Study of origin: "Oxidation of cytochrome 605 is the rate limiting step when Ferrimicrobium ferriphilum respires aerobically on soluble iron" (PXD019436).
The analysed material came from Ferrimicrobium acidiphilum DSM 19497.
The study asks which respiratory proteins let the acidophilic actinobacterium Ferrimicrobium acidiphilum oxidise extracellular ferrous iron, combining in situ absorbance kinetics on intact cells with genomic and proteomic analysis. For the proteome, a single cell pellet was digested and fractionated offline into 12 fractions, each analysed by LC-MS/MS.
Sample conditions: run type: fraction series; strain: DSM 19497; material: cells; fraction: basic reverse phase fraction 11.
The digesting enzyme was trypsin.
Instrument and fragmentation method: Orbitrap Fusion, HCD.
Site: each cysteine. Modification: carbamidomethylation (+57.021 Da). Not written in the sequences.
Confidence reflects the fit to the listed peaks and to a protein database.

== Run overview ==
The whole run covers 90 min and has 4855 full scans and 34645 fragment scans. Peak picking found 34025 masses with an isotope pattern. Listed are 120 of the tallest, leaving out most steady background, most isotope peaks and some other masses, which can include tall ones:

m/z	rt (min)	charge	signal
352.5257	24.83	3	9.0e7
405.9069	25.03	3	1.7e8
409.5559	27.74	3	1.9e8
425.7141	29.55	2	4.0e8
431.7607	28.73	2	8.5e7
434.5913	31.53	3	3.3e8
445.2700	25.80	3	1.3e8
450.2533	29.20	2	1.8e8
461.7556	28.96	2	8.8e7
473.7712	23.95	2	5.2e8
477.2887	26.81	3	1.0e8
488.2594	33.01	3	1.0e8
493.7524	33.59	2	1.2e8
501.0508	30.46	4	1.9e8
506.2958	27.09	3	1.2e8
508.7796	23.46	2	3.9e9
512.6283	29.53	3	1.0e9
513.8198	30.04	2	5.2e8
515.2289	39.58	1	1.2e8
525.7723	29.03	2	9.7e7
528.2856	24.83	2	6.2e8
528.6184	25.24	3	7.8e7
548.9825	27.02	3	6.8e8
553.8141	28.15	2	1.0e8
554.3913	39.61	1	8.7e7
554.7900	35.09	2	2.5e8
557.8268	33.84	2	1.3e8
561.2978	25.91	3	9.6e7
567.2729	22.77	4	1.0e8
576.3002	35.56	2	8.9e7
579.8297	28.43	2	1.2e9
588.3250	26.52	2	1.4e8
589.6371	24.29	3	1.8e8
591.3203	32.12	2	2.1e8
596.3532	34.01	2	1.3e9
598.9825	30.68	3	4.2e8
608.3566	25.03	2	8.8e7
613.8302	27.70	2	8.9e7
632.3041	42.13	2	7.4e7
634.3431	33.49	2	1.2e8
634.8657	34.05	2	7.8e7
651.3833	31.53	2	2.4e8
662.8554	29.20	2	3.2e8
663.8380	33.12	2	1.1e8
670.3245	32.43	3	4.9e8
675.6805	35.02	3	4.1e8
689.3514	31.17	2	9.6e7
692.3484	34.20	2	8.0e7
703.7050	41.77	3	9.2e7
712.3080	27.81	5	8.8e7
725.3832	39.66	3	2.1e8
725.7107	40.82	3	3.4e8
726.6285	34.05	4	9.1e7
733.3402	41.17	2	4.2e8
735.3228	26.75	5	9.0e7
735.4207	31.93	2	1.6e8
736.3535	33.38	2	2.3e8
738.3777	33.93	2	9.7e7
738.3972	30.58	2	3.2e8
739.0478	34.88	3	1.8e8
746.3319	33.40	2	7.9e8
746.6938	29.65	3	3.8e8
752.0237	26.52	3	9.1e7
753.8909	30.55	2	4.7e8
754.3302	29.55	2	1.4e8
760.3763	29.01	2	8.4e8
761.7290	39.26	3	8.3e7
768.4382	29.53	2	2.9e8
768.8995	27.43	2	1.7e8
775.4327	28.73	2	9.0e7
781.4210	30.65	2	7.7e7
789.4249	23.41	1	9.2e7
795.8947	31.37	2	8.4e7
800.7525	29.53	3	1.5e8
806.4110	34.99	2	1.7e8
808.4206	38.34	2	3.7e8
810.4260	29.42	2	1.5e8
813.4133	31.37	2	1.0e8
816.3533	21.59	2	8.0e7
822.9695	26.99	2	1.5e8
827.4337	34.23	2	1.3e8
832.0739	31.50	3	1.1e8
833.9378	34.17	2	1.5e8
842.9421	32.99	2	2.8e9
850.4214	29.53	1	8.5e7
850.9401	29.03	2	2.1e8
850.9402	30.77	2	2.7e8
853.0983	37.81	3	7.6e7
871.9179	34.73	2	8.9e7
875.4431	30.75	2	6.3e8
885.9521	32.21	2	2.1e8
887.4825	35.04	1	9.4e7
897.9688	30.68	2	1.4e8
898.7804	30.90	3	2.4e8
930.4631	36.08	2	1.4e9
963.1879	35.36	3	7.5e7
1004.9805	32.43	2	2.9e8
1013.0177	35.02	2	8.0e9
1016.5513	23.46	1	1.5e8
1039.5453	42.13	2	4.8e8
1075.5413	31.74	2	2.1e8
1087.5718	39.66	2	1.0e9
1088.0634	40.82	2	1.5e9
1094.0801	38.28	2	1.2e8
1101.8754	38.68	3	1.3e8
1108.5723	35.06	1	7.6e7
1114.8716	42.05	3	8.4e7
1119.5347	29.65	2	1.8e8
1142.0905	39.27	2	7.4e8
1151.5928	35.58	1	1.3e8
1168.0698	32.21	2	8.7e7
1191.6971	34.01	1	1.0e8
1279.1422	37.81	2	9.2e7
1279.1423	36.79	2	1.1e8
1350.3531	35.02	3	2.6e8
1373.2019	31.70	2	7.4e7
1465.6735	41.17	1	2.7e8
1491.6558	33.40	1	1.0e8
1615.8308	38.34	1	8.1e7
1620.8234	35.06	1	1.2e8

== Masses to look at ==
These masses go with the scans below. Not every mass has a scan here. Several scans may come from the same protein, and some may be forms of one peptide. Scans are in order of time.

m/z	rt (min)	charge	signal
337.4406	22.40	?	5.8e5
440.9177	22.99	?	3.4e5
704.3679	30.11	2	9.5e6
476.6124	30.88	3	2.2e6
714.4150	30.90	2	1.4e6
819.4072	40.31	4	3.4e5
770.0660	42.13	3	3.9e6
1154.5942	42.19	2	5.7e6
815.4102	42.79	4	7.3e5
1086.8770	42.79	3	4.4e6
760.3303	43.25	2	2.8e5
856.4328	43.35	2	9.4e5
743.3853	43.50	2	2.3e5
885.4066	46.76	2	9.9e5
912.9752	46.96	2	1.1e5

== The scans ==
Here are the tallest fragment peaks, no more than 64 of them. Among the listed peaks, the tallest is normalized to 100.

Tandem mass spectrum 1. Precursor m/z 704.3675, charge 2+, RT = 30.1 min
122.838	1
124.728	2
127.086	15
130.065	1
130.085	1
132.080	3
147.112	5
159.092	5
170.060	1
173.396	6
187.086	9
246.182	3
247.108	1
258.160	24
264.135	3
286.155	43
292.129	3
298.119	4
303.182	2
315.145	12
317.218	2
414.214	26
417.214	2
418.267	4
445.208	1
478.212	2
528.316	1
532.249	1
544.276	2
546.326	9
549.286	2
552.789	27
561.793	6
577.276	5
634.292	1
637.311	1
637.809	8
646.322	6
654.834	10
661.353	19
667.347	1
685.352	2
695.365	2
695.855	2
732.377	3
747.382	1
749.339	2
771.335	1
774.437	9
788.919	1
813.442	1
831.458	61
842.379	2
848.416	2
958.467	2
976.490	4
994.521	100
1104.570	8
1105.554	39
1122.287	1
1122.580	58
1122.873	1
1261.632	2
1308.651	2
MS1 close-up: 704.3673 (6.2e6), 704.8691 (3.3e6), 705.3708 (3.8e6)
Ion assignments: 994.521 y9, 831.458 y8, 1122.580 y10, 286.155 b2, 1105.554 y10-NH3, 552.789 y10-H2O²⁺, 414.214 b3, 258.160 a2, 661.353 y6, 315.145 internal-WQ, 654.834 y11²⁺, 774.437 y7, 546.326 y5, 1104.570 y10-H2O, 646.322 y11-NH3²⁺, 561.793 y10²⁺, 577.276 b4, 159.092 immonium W, 147.112 y1, 418.267 y4, 246.182 y2, 292.129 internal-QY, 264.135 internal-QY-CO, 317.218 y3, 1308.651 y11, 695.365 p-H2O²⁺, 695.855 p-NH3²⁺, 478.212 internal-WQY, 549.286 a4, 1261.632 b11, 747.382 b6, 528.316 y5-H2O, 130.085 y1-NH3, 813.442 y8-H2O
Proposed peptide: VWQYGLDQTAVK
Est. probability: 0.99
Next best: none in contention
Protein: CcmB protein (FEAC_18630, A0A0D8FTV6)

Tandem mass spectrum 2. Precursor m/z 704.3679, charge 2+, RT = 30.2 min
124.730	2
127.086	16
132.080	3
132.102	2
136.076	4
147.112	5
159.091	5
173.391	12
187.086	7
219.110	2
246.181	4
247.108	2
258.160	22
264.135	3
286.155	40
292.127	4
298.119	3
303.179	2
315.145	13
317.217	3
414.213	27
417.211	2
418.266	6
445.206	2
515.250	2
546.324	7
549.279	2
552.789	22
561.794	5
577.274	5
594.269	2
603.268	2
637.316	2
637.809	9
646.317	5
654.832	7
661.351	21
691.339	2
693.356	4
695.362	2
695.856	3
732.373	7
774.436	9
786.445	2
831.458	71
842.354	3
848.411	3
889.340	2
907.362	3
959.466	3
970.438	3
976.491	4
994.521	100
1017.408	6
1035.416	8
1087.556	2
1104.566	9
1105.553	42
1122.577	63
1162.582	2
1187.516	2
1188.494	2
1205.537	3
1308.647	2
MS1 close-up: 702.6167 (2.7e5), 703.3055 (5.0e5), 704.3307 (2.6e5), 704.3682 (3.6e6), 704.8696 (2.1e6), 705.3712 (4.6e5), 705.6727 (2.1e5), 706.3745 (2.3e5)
Same precursor as scan 1 and at about the same time. The peaks in common include scan 1's y6, y7, y8, y9, y10, y10²⁺, y11 and y11²⁺.
Ion assignments: 994.521 y9, 831.458 y8, 1122.577 y10, 1105.553 y10-NH3, 286.155 b2, 414.213 b3, 552.789 y10-H2O²⁺, 258.160 a2, 661.351 y6, 315.145 internal-WQ, 774.436 y7, 1104.566 y10-H2O, 546.324 y5, 654.832 y11²⁺, 418.266 y4, 646.317 y11-NH3²⁺, 577.274 b4, 147.112 y1, 561.794 y10²⁺, 159.091 immonium W, 246.181 y2, 292.127 internal-QY, 136.076 immonium Y, 317.217 y3, 264.135 internal-QY-CO, 695.856 p-NH3²⁺, 695.362 p-H2O²⁺, 1308.647 y11, 549.279 a4
Proposed peptide: VWQYGLDQTAVK
Est. probability: 0.99
Next best: none in contention
Protein: CcmB protein (FEAC_18630, A0A0D8FTV6)

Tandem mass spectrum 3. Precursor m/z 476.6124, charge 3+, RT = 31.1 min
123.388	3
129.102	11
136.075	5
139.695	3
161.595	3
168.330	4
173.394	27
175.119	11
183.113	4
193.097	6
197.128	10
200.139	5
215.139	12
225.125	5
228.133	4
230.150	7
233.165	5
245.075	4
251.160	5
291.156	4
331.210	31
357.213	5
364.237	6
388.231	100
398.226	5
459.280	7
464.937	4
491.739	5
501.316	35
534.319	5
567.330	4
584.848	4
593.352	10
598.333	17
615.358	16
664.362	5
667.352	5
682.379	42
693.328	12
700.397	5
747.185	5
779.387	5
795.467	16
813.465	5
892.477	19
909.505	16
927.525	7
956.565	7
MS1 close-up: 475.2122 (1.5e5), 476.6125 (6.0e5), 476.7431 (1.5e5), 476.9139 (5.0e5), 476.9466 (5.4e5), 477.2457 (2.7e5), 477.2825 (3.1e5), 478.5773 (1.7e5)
Ion assignments: 388.231 y4, 682.379 b6-H2O, 501.316 y5, 331.210 y3, 598.333 y6-NH3, 909.505 b8-H2O, 615.358 y6, 795.467 b7-H2O, 215.139 a2, 175.119 y1, 593.352 y11²⁺, 956.565 y9, 230.150 internal-TK, 927.525 b8, 357.213 internal-KLD, 813.465 b7, 251.160 y5²⁺, 700.397 b6, 225.125 b2-H2O, 534.319 y10-NH3²⁺, 584.848 y11-NH3²⁺, 228.133 b4-NH3²⁺
Proposed peptide: ELTKLDLNLGGVR
Est. probability: 0.99
Next best: none in contention
Protein: Small ribosomal subunit protein uS2 (rpsB, A0A0D8FWS9)

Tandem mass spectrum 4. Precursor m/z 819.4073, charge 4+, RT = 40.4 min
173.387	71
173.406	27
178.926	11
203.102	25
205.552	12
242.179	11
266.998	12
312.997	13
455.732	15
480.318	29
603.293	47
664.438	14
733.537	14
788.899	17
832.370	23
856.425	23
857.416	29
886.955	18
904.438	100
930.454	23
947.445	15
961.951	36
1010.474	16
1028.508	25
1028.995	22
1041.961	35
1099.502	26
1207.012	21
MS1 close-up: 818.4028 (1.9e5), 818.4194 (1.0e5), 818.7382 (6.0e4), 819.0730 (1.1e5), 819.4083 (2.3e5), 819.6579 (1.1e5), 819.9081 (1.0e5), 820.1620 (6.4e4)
Ion assignments: 904.438 y16²⁺, 603.293 y16³⁺, 961.951 y17²⁺, 1041.961 y18²⁺, 857.416 y8, 480.318 b5, 1207.012 y21²⁺, 664.438 b7
Proposed peptide: LGIPVIAVVDTNCDPELVDHIM[+15.9949]PGNDDAIR
Est. probability: 0.60
Next best: something unlisted (0.40)
Protein: Small ribosomal subunit protein uS2 (rpsB, A0A0D8FWS9), if the peptide is right

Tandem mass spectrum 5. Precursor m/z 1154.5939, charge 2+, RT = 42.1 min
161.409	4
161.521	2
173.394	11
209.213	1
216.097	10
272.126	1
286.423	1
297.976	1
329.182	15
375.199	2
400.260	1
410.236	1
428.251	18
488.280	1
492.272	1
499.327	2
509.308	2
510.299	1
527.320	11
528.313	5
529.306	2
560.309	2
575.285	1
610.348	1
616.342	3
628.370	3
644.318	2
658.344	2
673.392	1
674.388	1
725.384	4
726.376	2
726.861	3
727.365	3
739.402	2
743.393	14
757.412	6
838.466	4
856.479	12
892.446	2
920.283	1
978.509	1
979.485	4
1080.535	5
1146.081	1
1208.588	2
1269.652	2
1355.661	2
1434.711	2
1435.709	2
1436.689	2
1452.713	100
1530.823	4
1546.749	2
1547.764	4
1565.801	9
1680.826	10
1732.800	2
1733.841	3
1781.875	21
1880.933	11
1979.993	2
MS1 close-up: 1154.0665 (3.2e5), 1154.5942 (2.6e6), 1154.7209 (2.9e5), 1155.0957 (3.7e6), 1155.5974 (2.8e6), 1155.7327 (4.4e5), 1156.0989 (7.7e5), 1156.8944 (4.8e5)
Ion assignments: 1452.713 y12, 1781.875 y15, 428.251 b4, 329.182 b3, 743.393 b7, 856.479 b8, 1880.933 y16, 527.320 b5, 1680.826 y14, 216.097 b2, 1565.801 y13, 1080.535 y9, 838.466 b8-H2O, 979.485 y8, 725.384 b7-H2O, 628.370 b6, 727.365 y12²⁺+i, 726.861 y12²⁺, 616.342 y5, 375.199 y3, 1435.709 y12-H2O+i, 1434.711 y12-H2O, 1355.661 y11, 1979.993 y17, 509.308 b5-H2O, 892.446 y7, 499.327 a5, 1208.588 y10, 1146.081 p-NH3²⁺, 410.236 b4-H2O, 488.280 y4
Proposed peptide: SQIVVTDIPFQTSFEQIAER
Est. probability: 0.99
Next best: none in contention
Protein: DNA topoisomerase (ATP-hydrolyzing) (gyrA, A0A0D8FTI6)

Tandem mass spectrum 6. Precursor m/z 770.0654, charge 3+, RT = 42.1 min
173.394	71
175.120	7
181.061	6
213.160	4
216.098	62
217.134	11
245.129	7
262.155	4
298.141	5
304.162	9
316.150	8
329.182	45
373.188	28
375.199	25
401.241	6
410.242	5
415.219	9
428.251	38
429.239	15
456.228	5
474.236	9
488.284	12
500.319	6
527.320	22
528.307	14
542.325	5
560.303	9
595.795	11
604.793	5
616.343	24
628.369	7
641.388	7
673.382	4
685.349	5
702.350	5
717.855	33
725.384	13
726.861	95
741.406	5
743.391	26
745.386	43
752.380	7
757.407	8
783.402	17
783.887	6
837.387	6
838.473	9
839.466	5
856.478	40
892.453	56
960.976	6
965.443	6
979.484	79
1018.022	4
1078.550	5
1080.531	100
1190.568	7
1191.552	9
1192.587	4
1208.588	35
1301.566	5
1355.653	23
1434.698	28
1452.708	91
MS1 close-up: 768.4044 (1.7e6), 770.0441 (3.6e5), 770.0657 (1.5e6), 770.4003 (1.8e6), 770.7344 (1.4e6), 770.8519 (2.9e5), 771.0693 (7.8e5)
The same neutral mass as scan 5, in a different charge state and at about the same time. The peaks in common include that scan's y5, y7, y8, y9, y10, y11, y12 and y12²⁺.
Ion assignments: 1080.531 y9, 726.861 y12²⁺, 1452.708 y12, 979.484 y8, 216.098 b2, 892.453 y7, 329.182 b3, 745.386 y6, 856.478 b8, 428.251 b4, 1208.588 y10, 717.855 y12-H2O²⁺, 373.188 internal-PFQ, 1434.698 y12-H2O, 743.391 b7, 375.199 y3, 616.343 y5, 1355.653 y11, 527.320 b5, 783.402 y13²⁺, 725.384 b7-H2O, 488.284 y4, 595.795 y10-H2O²⁺, 217.134 internal-PF-CO, 304.162 y2, 474.236 internal-PFQT, 838.473 b8-H2O, 415.219 internal-VVTD, 316.150 internal-VTD, 245.129 internal-PF, 628.369 b6, 175.120 y1, 298.141 internal-VTD-H2O, 410.242 b4-H2O, 604.793 y10²⁺, 213.160 internal-IV
Proposed peptide: SQIVVTDIPFQTSFEQIAER
Est. probability: 0.99
Next best: none in contention
Protein: DNA topoisomerase (ATP-hydrolyzing) (gyrA, A0A0D8FTI6)

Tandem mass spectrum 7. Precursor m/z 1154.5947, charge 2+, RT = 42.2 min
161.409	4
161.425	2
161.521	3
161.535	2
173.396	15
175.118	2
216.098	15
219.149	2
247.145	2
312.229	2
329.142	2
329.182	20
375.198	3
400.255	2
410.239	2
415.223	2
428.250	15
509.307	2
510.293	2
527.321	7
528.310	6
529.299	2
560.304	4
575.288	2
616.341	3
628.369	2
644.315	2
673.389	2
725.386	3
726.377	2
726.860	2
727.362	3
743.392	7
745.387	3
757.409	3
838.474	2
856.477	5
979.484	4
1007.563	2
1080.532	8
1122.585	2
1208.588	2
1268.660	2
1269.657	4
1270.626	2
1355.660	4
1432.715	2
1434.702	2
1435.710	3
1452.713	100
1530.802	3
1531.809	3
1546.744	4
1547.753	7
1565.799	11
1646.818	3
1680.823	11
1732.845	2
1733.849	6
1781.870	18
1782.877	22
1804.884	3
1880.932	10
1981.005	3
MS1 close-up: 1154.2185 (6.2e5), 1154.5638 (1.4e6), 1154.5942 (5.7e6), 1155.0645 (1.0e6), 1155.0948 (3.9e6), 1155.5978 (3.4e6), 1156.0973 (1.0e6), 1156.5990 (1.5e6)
The same neutral mass as scan 6, in a different charge state and at about the same time. The peaks in common include that scan's y5, y6, y8, y9, y10, y11, y12 and y12²⁺.
Ion assignments: 1452.713 y12, 1782.877 y15+i, 329.182 b3, 1781.870 y15, 428.250 b4, 216.098 b2, 1565.799 y13, 1680.823 y14, 1880.932 y16, 1080.532 y9, 527.321 b5, 743.392 b7, 856.477 b8, 1355.660 y11, 979.484 y8, 1435.710 y12-H2O+i, 745.387 y6, 375.198 y3, 725.386 b7-H2O, 616.341 y5, 727.362 y12²⁺+i, 1208.588 y10, 838.474 b8-H2O, 1434.702 y12-H2O, 628.369 b6, 400.255 a4, 510.293 b5-NH3, 726.860 y12²⁺, 312.229 internal-IVV, 509.307 b5-H2O, 175.118 y1, 410.239 b4-H2O
Proposed peptide: SQIVVTDIPFQTSFEQIAER
Est. probability: 0.99
Next best: none in contention
Protein: DNA topoisomerase (ATP-hydrolyzing) (gyrA, A0A0D8FTI6)
Probably co-isolated: FVEQASVDYFDYAVIGDAVAK (2+, m/z 1154.06): 247.145 b2, 560.304 y6, 673.389 y7, 1268.660 y12, 1546.744 y14, 1732.845 y16

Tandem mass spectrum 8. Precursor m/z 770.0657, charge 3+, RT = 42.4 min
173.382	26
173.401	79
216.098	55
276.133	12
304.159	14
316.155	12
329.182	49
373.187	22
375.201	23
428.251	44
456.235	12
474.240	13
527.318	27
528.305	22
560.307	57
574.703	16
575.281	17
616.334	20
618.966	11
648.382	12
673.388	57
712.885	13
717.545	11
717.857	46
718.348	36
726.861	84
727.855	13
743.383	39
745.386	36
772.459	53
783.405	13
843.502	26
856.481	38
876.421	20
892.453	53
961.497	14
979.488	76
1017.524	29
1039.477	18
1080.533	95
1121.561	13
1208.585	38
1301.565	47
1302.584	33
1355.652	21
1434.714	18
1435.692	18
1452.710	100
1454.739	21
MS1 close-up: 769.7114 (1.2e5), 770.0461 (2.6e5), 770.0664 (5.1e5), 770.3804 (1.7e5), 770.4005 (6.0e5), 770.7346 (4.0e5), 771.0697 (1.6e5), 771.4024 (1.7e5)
Same neutral mass as scan 7, at another charge and at about the same time. Recurring here: scan 7's y5, y6, y8, y9, y10, y11, y12 and y12²⁺.
Ion assignments: 1452.710 y12, 1080.533 y9, 726.861 y12²⁺, 979.488 y8, 216.098 b2, 892.453 y7, 329.182 b3, 717.857 y12-H2O²⁺, 428.251 b4, 743.383 b7, 856.481 b8, 1208.585 y10, 718.348 y12-NH3²⁺, 745.386 y6, 527.318 b5, 375.201 y3, 373.187 internal-PFQ, 1355.652 y11, 616.334 y5, 1434.714 y12-H2O, 1435.692 y12-NH3, 304.159 y2, 783.405 y13²⁺, 276.133 internal-FQ
Proposed peptide: SQIVVTDIPFQTSFEQIAER
Est. probability: 0.99
Next best: none in contention
Protein: DNA topoisomerase (ATP-hydrolyzing) (gyrA, A0A0D8FTI6)

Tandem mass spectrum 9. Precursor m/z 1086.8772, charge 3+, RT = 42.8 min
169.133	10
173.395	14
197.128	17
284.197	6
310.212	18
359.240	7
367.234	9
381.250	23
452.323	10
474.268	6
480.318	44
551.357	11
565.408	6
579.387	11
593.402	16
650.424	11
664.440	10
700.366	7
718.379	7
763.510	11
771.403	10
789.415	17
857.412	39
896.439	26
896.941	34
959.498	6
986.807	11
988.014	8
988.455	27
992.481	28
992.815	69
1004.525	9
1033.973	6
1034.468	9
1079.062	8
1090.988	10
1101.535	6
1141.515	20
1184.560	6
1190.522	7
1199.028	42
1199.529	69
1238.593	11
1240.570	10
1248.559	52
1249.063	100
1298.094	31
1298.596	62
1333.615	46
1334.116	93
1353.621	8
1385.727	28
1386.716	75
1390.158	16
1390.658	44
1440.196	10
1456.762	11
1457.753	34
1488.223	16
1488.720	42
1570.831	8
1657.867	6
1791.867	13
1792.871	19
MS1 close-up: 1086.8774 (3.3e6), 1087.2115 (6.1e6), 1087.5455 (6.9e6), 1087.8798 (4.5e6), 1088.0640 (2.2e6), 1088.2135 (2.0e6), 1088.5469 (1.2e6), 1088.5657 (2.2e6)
Ion assignments: 1249.063 y22²⁺+i, 1334.116 y24²⁺+i, 1199.529 y21²⁺+i, 992.815 y27³⁺+i, 1298.596 y23²⁺+i, 1248.559 y22²⁺, 1333.615 y24²⁺, 1390.658 y25²⁺+i, 480.318 b5, 1488.720 y27²⁺+i, 1199.028 y21²⁺, 857.412 y8, 896.941 y16²⁺+i, 1298.094 y23²⁺, 992.481 y27³⁺, 988.455 y9, 896.439 y16²⁺, 381.250 b4, 1141.515 y20²⁺, 1792.871 y16+i, 310.212 internal-IPV, 1390.158 y25²⁺, 593.402 b6, 1488.223 y27²⁺, 1791.867 y16, 763.510 b8, 1238.593 y11, 579.387 internal-PVIAVV, 1090.988 y19²⁺, 452.323 a5, 664.440 b7, 367.234 internal-GIPV, 1034.468 y18²⁺+i, 1353.621 y12, 359.240 y3, 1190.522 y21-NH3²⁺, 474.268 y4, 1033.973 y18²⁺, 565.408 a6, 284.197 b3, 1101.535 y10
Proposed peptide: LGIPVIAVVDTNCDPELVDHIMPGNDDAIR
Est. probability: 0.99
Next best: none in contention
Protein: Small ribosomal subunit protein uS2 (rpsB, A0A0D8FWS9)

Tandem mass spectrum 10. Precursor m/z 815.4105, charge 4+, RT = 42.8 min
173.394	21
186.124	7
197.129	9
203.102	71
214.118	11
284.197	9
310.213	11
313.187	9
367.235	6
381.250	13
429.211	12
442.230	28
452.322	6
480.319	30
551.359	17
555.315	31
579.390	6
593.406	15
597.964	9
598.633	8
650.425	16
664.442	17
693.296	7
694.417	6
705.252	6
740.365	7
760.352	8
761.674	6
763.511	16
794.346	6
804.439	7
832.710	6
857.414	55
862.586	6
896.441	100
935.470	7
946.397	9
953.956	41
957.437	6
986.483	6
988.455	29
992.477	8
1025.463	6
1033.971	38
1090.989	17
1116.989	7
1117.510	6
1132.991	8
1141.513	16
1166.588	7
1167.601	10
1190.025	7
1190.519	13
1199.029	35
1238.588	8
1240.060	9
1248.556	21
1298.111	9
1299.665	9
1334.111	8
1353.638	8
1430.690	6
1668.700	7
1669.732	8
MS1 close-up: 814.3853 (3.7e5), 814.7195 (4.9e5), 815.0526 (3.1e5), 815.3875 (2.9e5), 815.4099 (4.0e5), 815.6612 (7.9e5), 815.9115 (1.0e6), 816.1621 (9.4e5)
Same neutral mass as scan 9, at another charge and at about the same time. Recurring here: that scan's y16²⁺, y18²⁺, y19²⁺, y20²⁺, y21²⁺, y22²⁺, y23²⁺ and y27³⁺.
Ion assignments: 896.441 y16²⁺, 857.414 y8, 953.956 y17²⁺, 1033.971 y18²⁺, 1199.029 y21²⁺, 480.319 b5, 988.455 y9, 1248.556 y22²⁺, 1090.989 y19²⁺, 664.442 b7, 1141.513 y20²⁺, 763.511 b8, 593.406 b6, 1190.519 y21-NH3²⁺, 381.250 b4, 429.211 y8²⁺, 310.213 internal-IPV, 597.964 y16³⁺, 197.129 internal-PV, 1298.111 y23²⁺, 284.197 b3, 1240.060 y22-NH3²⁺, 1132.991 y20-NH3²⁺, 760.352 y7, 992.477 y27³⁺, 1238.588 y11, 1353.638 y12, 1190.025 y21-H2O²⁺, 579.390 internal-PVIAVV, 1025.463 y18-NH3²⁺, 1430.690 y26-H2O²⁺, 367.235 internal-GIPV, 452.322 a5, 832.710 y22³⁺, 862.586 b9
Proposed peptide: LGIPVIAVVDTNCDPELVDHIMPGNDDAIR
Est. probability: 0.99
Next best: none in contention
Protein: Small ribosomal subunit protein uS2 (rpsB, A0A0D8FWS9)

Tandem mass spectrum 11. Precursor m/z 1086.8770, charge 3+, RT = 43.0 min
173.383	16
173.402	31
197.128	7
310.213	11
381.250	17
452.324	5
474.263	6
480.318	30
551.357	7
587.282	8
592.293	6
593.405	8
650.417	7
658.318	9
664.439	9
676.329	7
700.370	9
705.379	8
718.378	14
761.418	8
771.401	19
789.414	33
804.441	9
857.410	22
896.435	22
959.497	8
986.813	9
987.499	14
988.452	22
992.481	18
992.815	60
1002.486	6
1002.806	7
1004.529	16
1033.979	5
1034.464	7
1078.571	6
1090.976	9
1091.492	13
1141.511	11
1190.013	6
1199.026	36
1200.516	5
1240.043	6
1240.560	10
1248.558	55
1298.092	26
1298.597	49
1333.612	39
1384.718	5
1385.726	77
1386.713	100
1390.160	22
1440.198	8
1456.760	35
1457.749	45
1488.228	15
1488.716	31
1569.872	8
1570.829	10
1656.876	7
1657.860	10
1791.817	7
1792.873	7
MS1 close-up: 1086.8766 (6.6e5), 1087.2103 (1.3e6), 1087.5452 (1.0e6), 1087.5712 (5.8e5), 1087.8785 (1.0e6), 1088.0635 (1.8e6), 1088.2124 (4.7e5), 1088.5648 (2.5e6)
Same precursor as scan 9 and at about the same time. Recurring here: scan 9's y20²⁺, y21²⁺, y22²⁺, y23²⁺, y24²⁺, y25²⁺, y27²⁺ and y27³⁺.
Ion assignments: 992.815 y27³⁺+i, 1248.558 y22²⁺, 1298.597 y23²⁺+i, 1333.612 y24²⁺, 1199.026 y21²⁺, 480.318 b5, 1298.092 y23²⁺, 896.435 y16²⁺, 857.410 y8, 988.452 y9, 1390.160 y25²⁺, 992.481 y27³⁺, 381.250 b4, 1488.228 y27²⁺, 1141.511 y20²⁺, 310.213 internal-IPV, 1090.976 y19²⁺, 664.439 b7, 593.405 b6, 1190.013 y21-H2O²⁺, 474.263 y4, 1240.043 y22-NH3²⁺, 1033.979 y18²⁺, 452.324 a5
Proposed peptide: LGIPVIAVVDTNCDPELVDHIMPGNDDAIR
Est. probability: 0.90
Next best: none in contention
Protein: Small ribosomal subunit protein uS2 (rpsB, A0A0D8FWS9)

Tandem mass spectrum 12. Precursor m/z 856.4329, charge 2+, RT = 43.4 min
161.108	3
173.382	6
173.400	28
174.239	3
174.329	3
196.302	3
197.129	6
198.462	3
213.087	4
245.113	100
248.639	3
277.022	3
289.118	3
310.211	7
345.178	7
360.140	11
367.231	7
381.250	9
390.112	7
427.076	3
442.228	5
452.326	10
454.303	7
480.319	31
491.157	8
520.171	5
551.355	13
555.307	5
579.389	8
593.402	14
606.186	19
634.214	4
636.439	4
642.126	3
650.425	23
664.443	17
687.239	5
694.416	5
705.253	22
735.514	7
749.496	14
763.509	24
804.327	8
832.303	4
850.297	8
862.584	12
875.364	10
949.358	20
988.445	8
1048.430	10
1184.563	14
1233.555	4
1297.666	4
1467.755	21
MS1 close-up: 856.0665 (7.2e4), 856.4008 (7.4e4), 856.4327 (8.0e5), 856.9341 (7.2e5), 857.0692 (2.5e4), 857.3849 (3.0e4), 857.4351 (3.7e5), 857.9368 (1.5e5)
Compared with scan 11, this peptide measures about 1546.76 Da lighter. The peaks in common include that scan's b4, b5, b6 and b7.
Ion assignments: 245.113 y2, 480.319 b5, 763.509 b8, 1467.755 b14, 949.358 y8, 664.443 b7, 593.402 b6, 862.584 b9, 360.140 y3, 1048.430 y9, 452.326 a5, 381.250 b4, 850.297 y7, 491.157 internal-DTNC, 579.389 internal-PVIAVV, 735.514 a8, 310.211 internal-IPV, 197.129 internal-PV, 520.171 y4, 634.214 y5, 213.087 internal-DP
Proposed peptide: LGIPVIAVVDTNCDPE
Est. probability: 0.99
Next best: none in contention
Protein: Small ribosomal subunit protein uS2 (rpsB, A0A0D8FWS9)

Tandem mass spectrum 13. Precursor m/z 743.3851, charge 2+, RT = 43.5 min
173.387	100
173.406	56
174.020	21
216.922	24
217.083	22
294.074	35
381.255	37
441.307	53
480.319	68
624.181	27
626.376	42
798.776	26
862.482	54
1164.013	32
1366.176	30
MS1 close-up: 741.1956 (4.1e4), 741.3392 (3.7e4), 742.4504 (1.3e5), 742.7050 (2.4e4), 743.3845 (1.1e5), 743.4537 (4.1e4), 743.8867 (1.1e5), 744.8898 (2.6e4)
Relative to scan 12, this peptide measures about 226.10 Da lighter. The peaks in common include that scan's b4 and b5. Shifted by that mass: that scan's y4 to 294.074 (y2 here).
Ion assignments: 480.319 b5, 381.255 b4, 294.074 y2, 624.181 y5
Proposed peptide: LGIPVIAVVDTNCD
Est. probability: 0.85
Next best: something unlisted (0.15)
Protein: Small ribosomal subunit protein uS2 (rpsB, A0A0D8FWS9)

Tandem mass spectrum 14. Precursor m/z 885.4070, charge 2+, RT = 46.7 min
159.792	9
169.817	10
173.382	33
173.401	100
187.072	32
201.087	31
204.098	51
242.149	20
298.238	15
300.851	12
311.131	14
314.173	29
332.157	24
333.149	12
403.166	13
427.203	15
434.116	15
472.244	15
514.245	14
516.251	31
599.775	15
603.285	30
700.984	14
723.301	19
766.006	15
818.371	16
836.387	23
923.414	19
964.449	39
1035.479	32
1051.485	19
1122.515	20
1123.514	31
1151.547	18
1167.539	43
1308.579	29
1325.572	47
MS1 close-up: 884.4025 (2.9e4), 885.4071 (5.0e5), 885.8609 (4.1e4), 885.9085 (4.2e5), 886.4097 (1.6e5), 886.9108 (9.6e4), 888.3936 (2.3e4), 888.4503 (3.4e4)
Ion assignments: 204.098 y2, 1325.572 b12, 1167.539 y10, 187.072 y2-NH3, 201.087 b2, 516.251 b5, 603.285 b6, 1308.579 y12-NH3, 314.173 b3, 332.157 y3, 242.149 internal-LQ, 923.414 y8, 723.301 internal-PFDFSE, 427.203 b4-H2O
Proposed peptide: EALMASPFDFSELQAN
Est. probability: 0.99
Next best: none in contention
Protein: DNA topoisomerase (ATP-hydrolyzing) (gyrA, A0A0D8FTI6)

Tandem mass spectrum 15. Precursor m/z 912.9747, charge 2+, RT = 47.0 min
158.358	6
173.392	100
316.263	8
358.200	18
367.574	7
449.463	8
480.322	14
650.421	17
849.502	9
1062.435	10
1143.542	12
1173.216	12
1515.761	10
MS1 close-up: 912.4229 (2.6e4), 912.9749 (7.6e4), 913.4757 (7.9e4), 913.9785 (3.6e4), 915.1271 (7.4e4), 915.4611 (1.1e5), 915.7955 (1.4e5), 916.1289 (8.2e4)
Compared with scan 12, this peptide measures about 113.08 Da heavier. Shared peaks include that scan's b5. Shifted by that mass: scan 12's y2 to 358.200 (y3 here), y8 to 1062.435 (y9 here).
Ion assignments: 358.200 y3, 480.322 b5, 1062.435 y9
Proposed peptide: LGIPVIAVVDTNCDPEL
Est. probability: 0.60
Next best: something unlisted (0.40)
Protein: Small ribosomal subunit protein uS2 (rpsB, A0A0D8FWS9), if the peptide is right

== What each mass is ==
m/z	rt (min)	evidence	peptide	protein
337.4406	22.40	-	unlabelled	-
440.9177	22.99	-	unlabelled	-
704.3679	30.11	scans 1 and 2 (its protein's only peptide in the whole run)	VWQYGLDQTAVK	CcmB protein (A0A0D8FTV6) (rests on one peptide)
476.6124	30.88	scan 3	ELTKLDLNLGGVR	rpsB
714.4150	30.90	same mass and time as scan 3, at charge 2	ELTKLDLNLGGVR	rpsB
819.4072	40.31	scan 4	LGIPVIAVVDTNCDPELVDHIM[+15.9949]PGNDDAIR (uncertain)	rpsB, if the peptide is right
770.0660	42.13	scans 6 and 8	SQIVVTDIPFQTSFEQIAER	gyrA
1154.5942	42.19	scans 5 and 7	SQIVVTDIPFQTSFEQIAER	gyrA
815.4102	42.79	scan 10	LGIPVIAVVDTNCDPELVDHIMPGNDDAIR	rpsB
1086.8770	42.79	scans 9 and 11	LGIPVIAVVDTNCDPELVDHIMPGNDDAIR	rpsB
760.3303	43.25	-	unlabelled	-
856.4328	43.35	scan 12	LGIPVIAVVDTNCDPE	rpsB
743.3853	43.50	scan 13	LGIPVIAVVDTNCD	rpsB
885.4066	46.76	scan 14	EALMASPFDFSELQAN	gyrA
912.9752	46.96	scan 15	LGIPVIAVVDTNCDPEL (uncertain)	rpsB, if the peptide is right

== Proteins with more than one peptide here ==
- Scans 3, 9, 10, 11, 12 and 13: 4 peptides of Small ribosomal subunit protein uS2 (rpsB, A0A0D8FWS9). These scans cover residues 143-155 and 182-211 of its 245 residues. Scans 4 and 15 may belong here too.
- Scans 5, 6, 7, 8 and 14: 2 peptides of DNA topoisomerase (ATP-hydrolyzing) (gyrA, A0A0D8FTI6). These scans cover residues 261-280 and 412-427 of its 820 residues.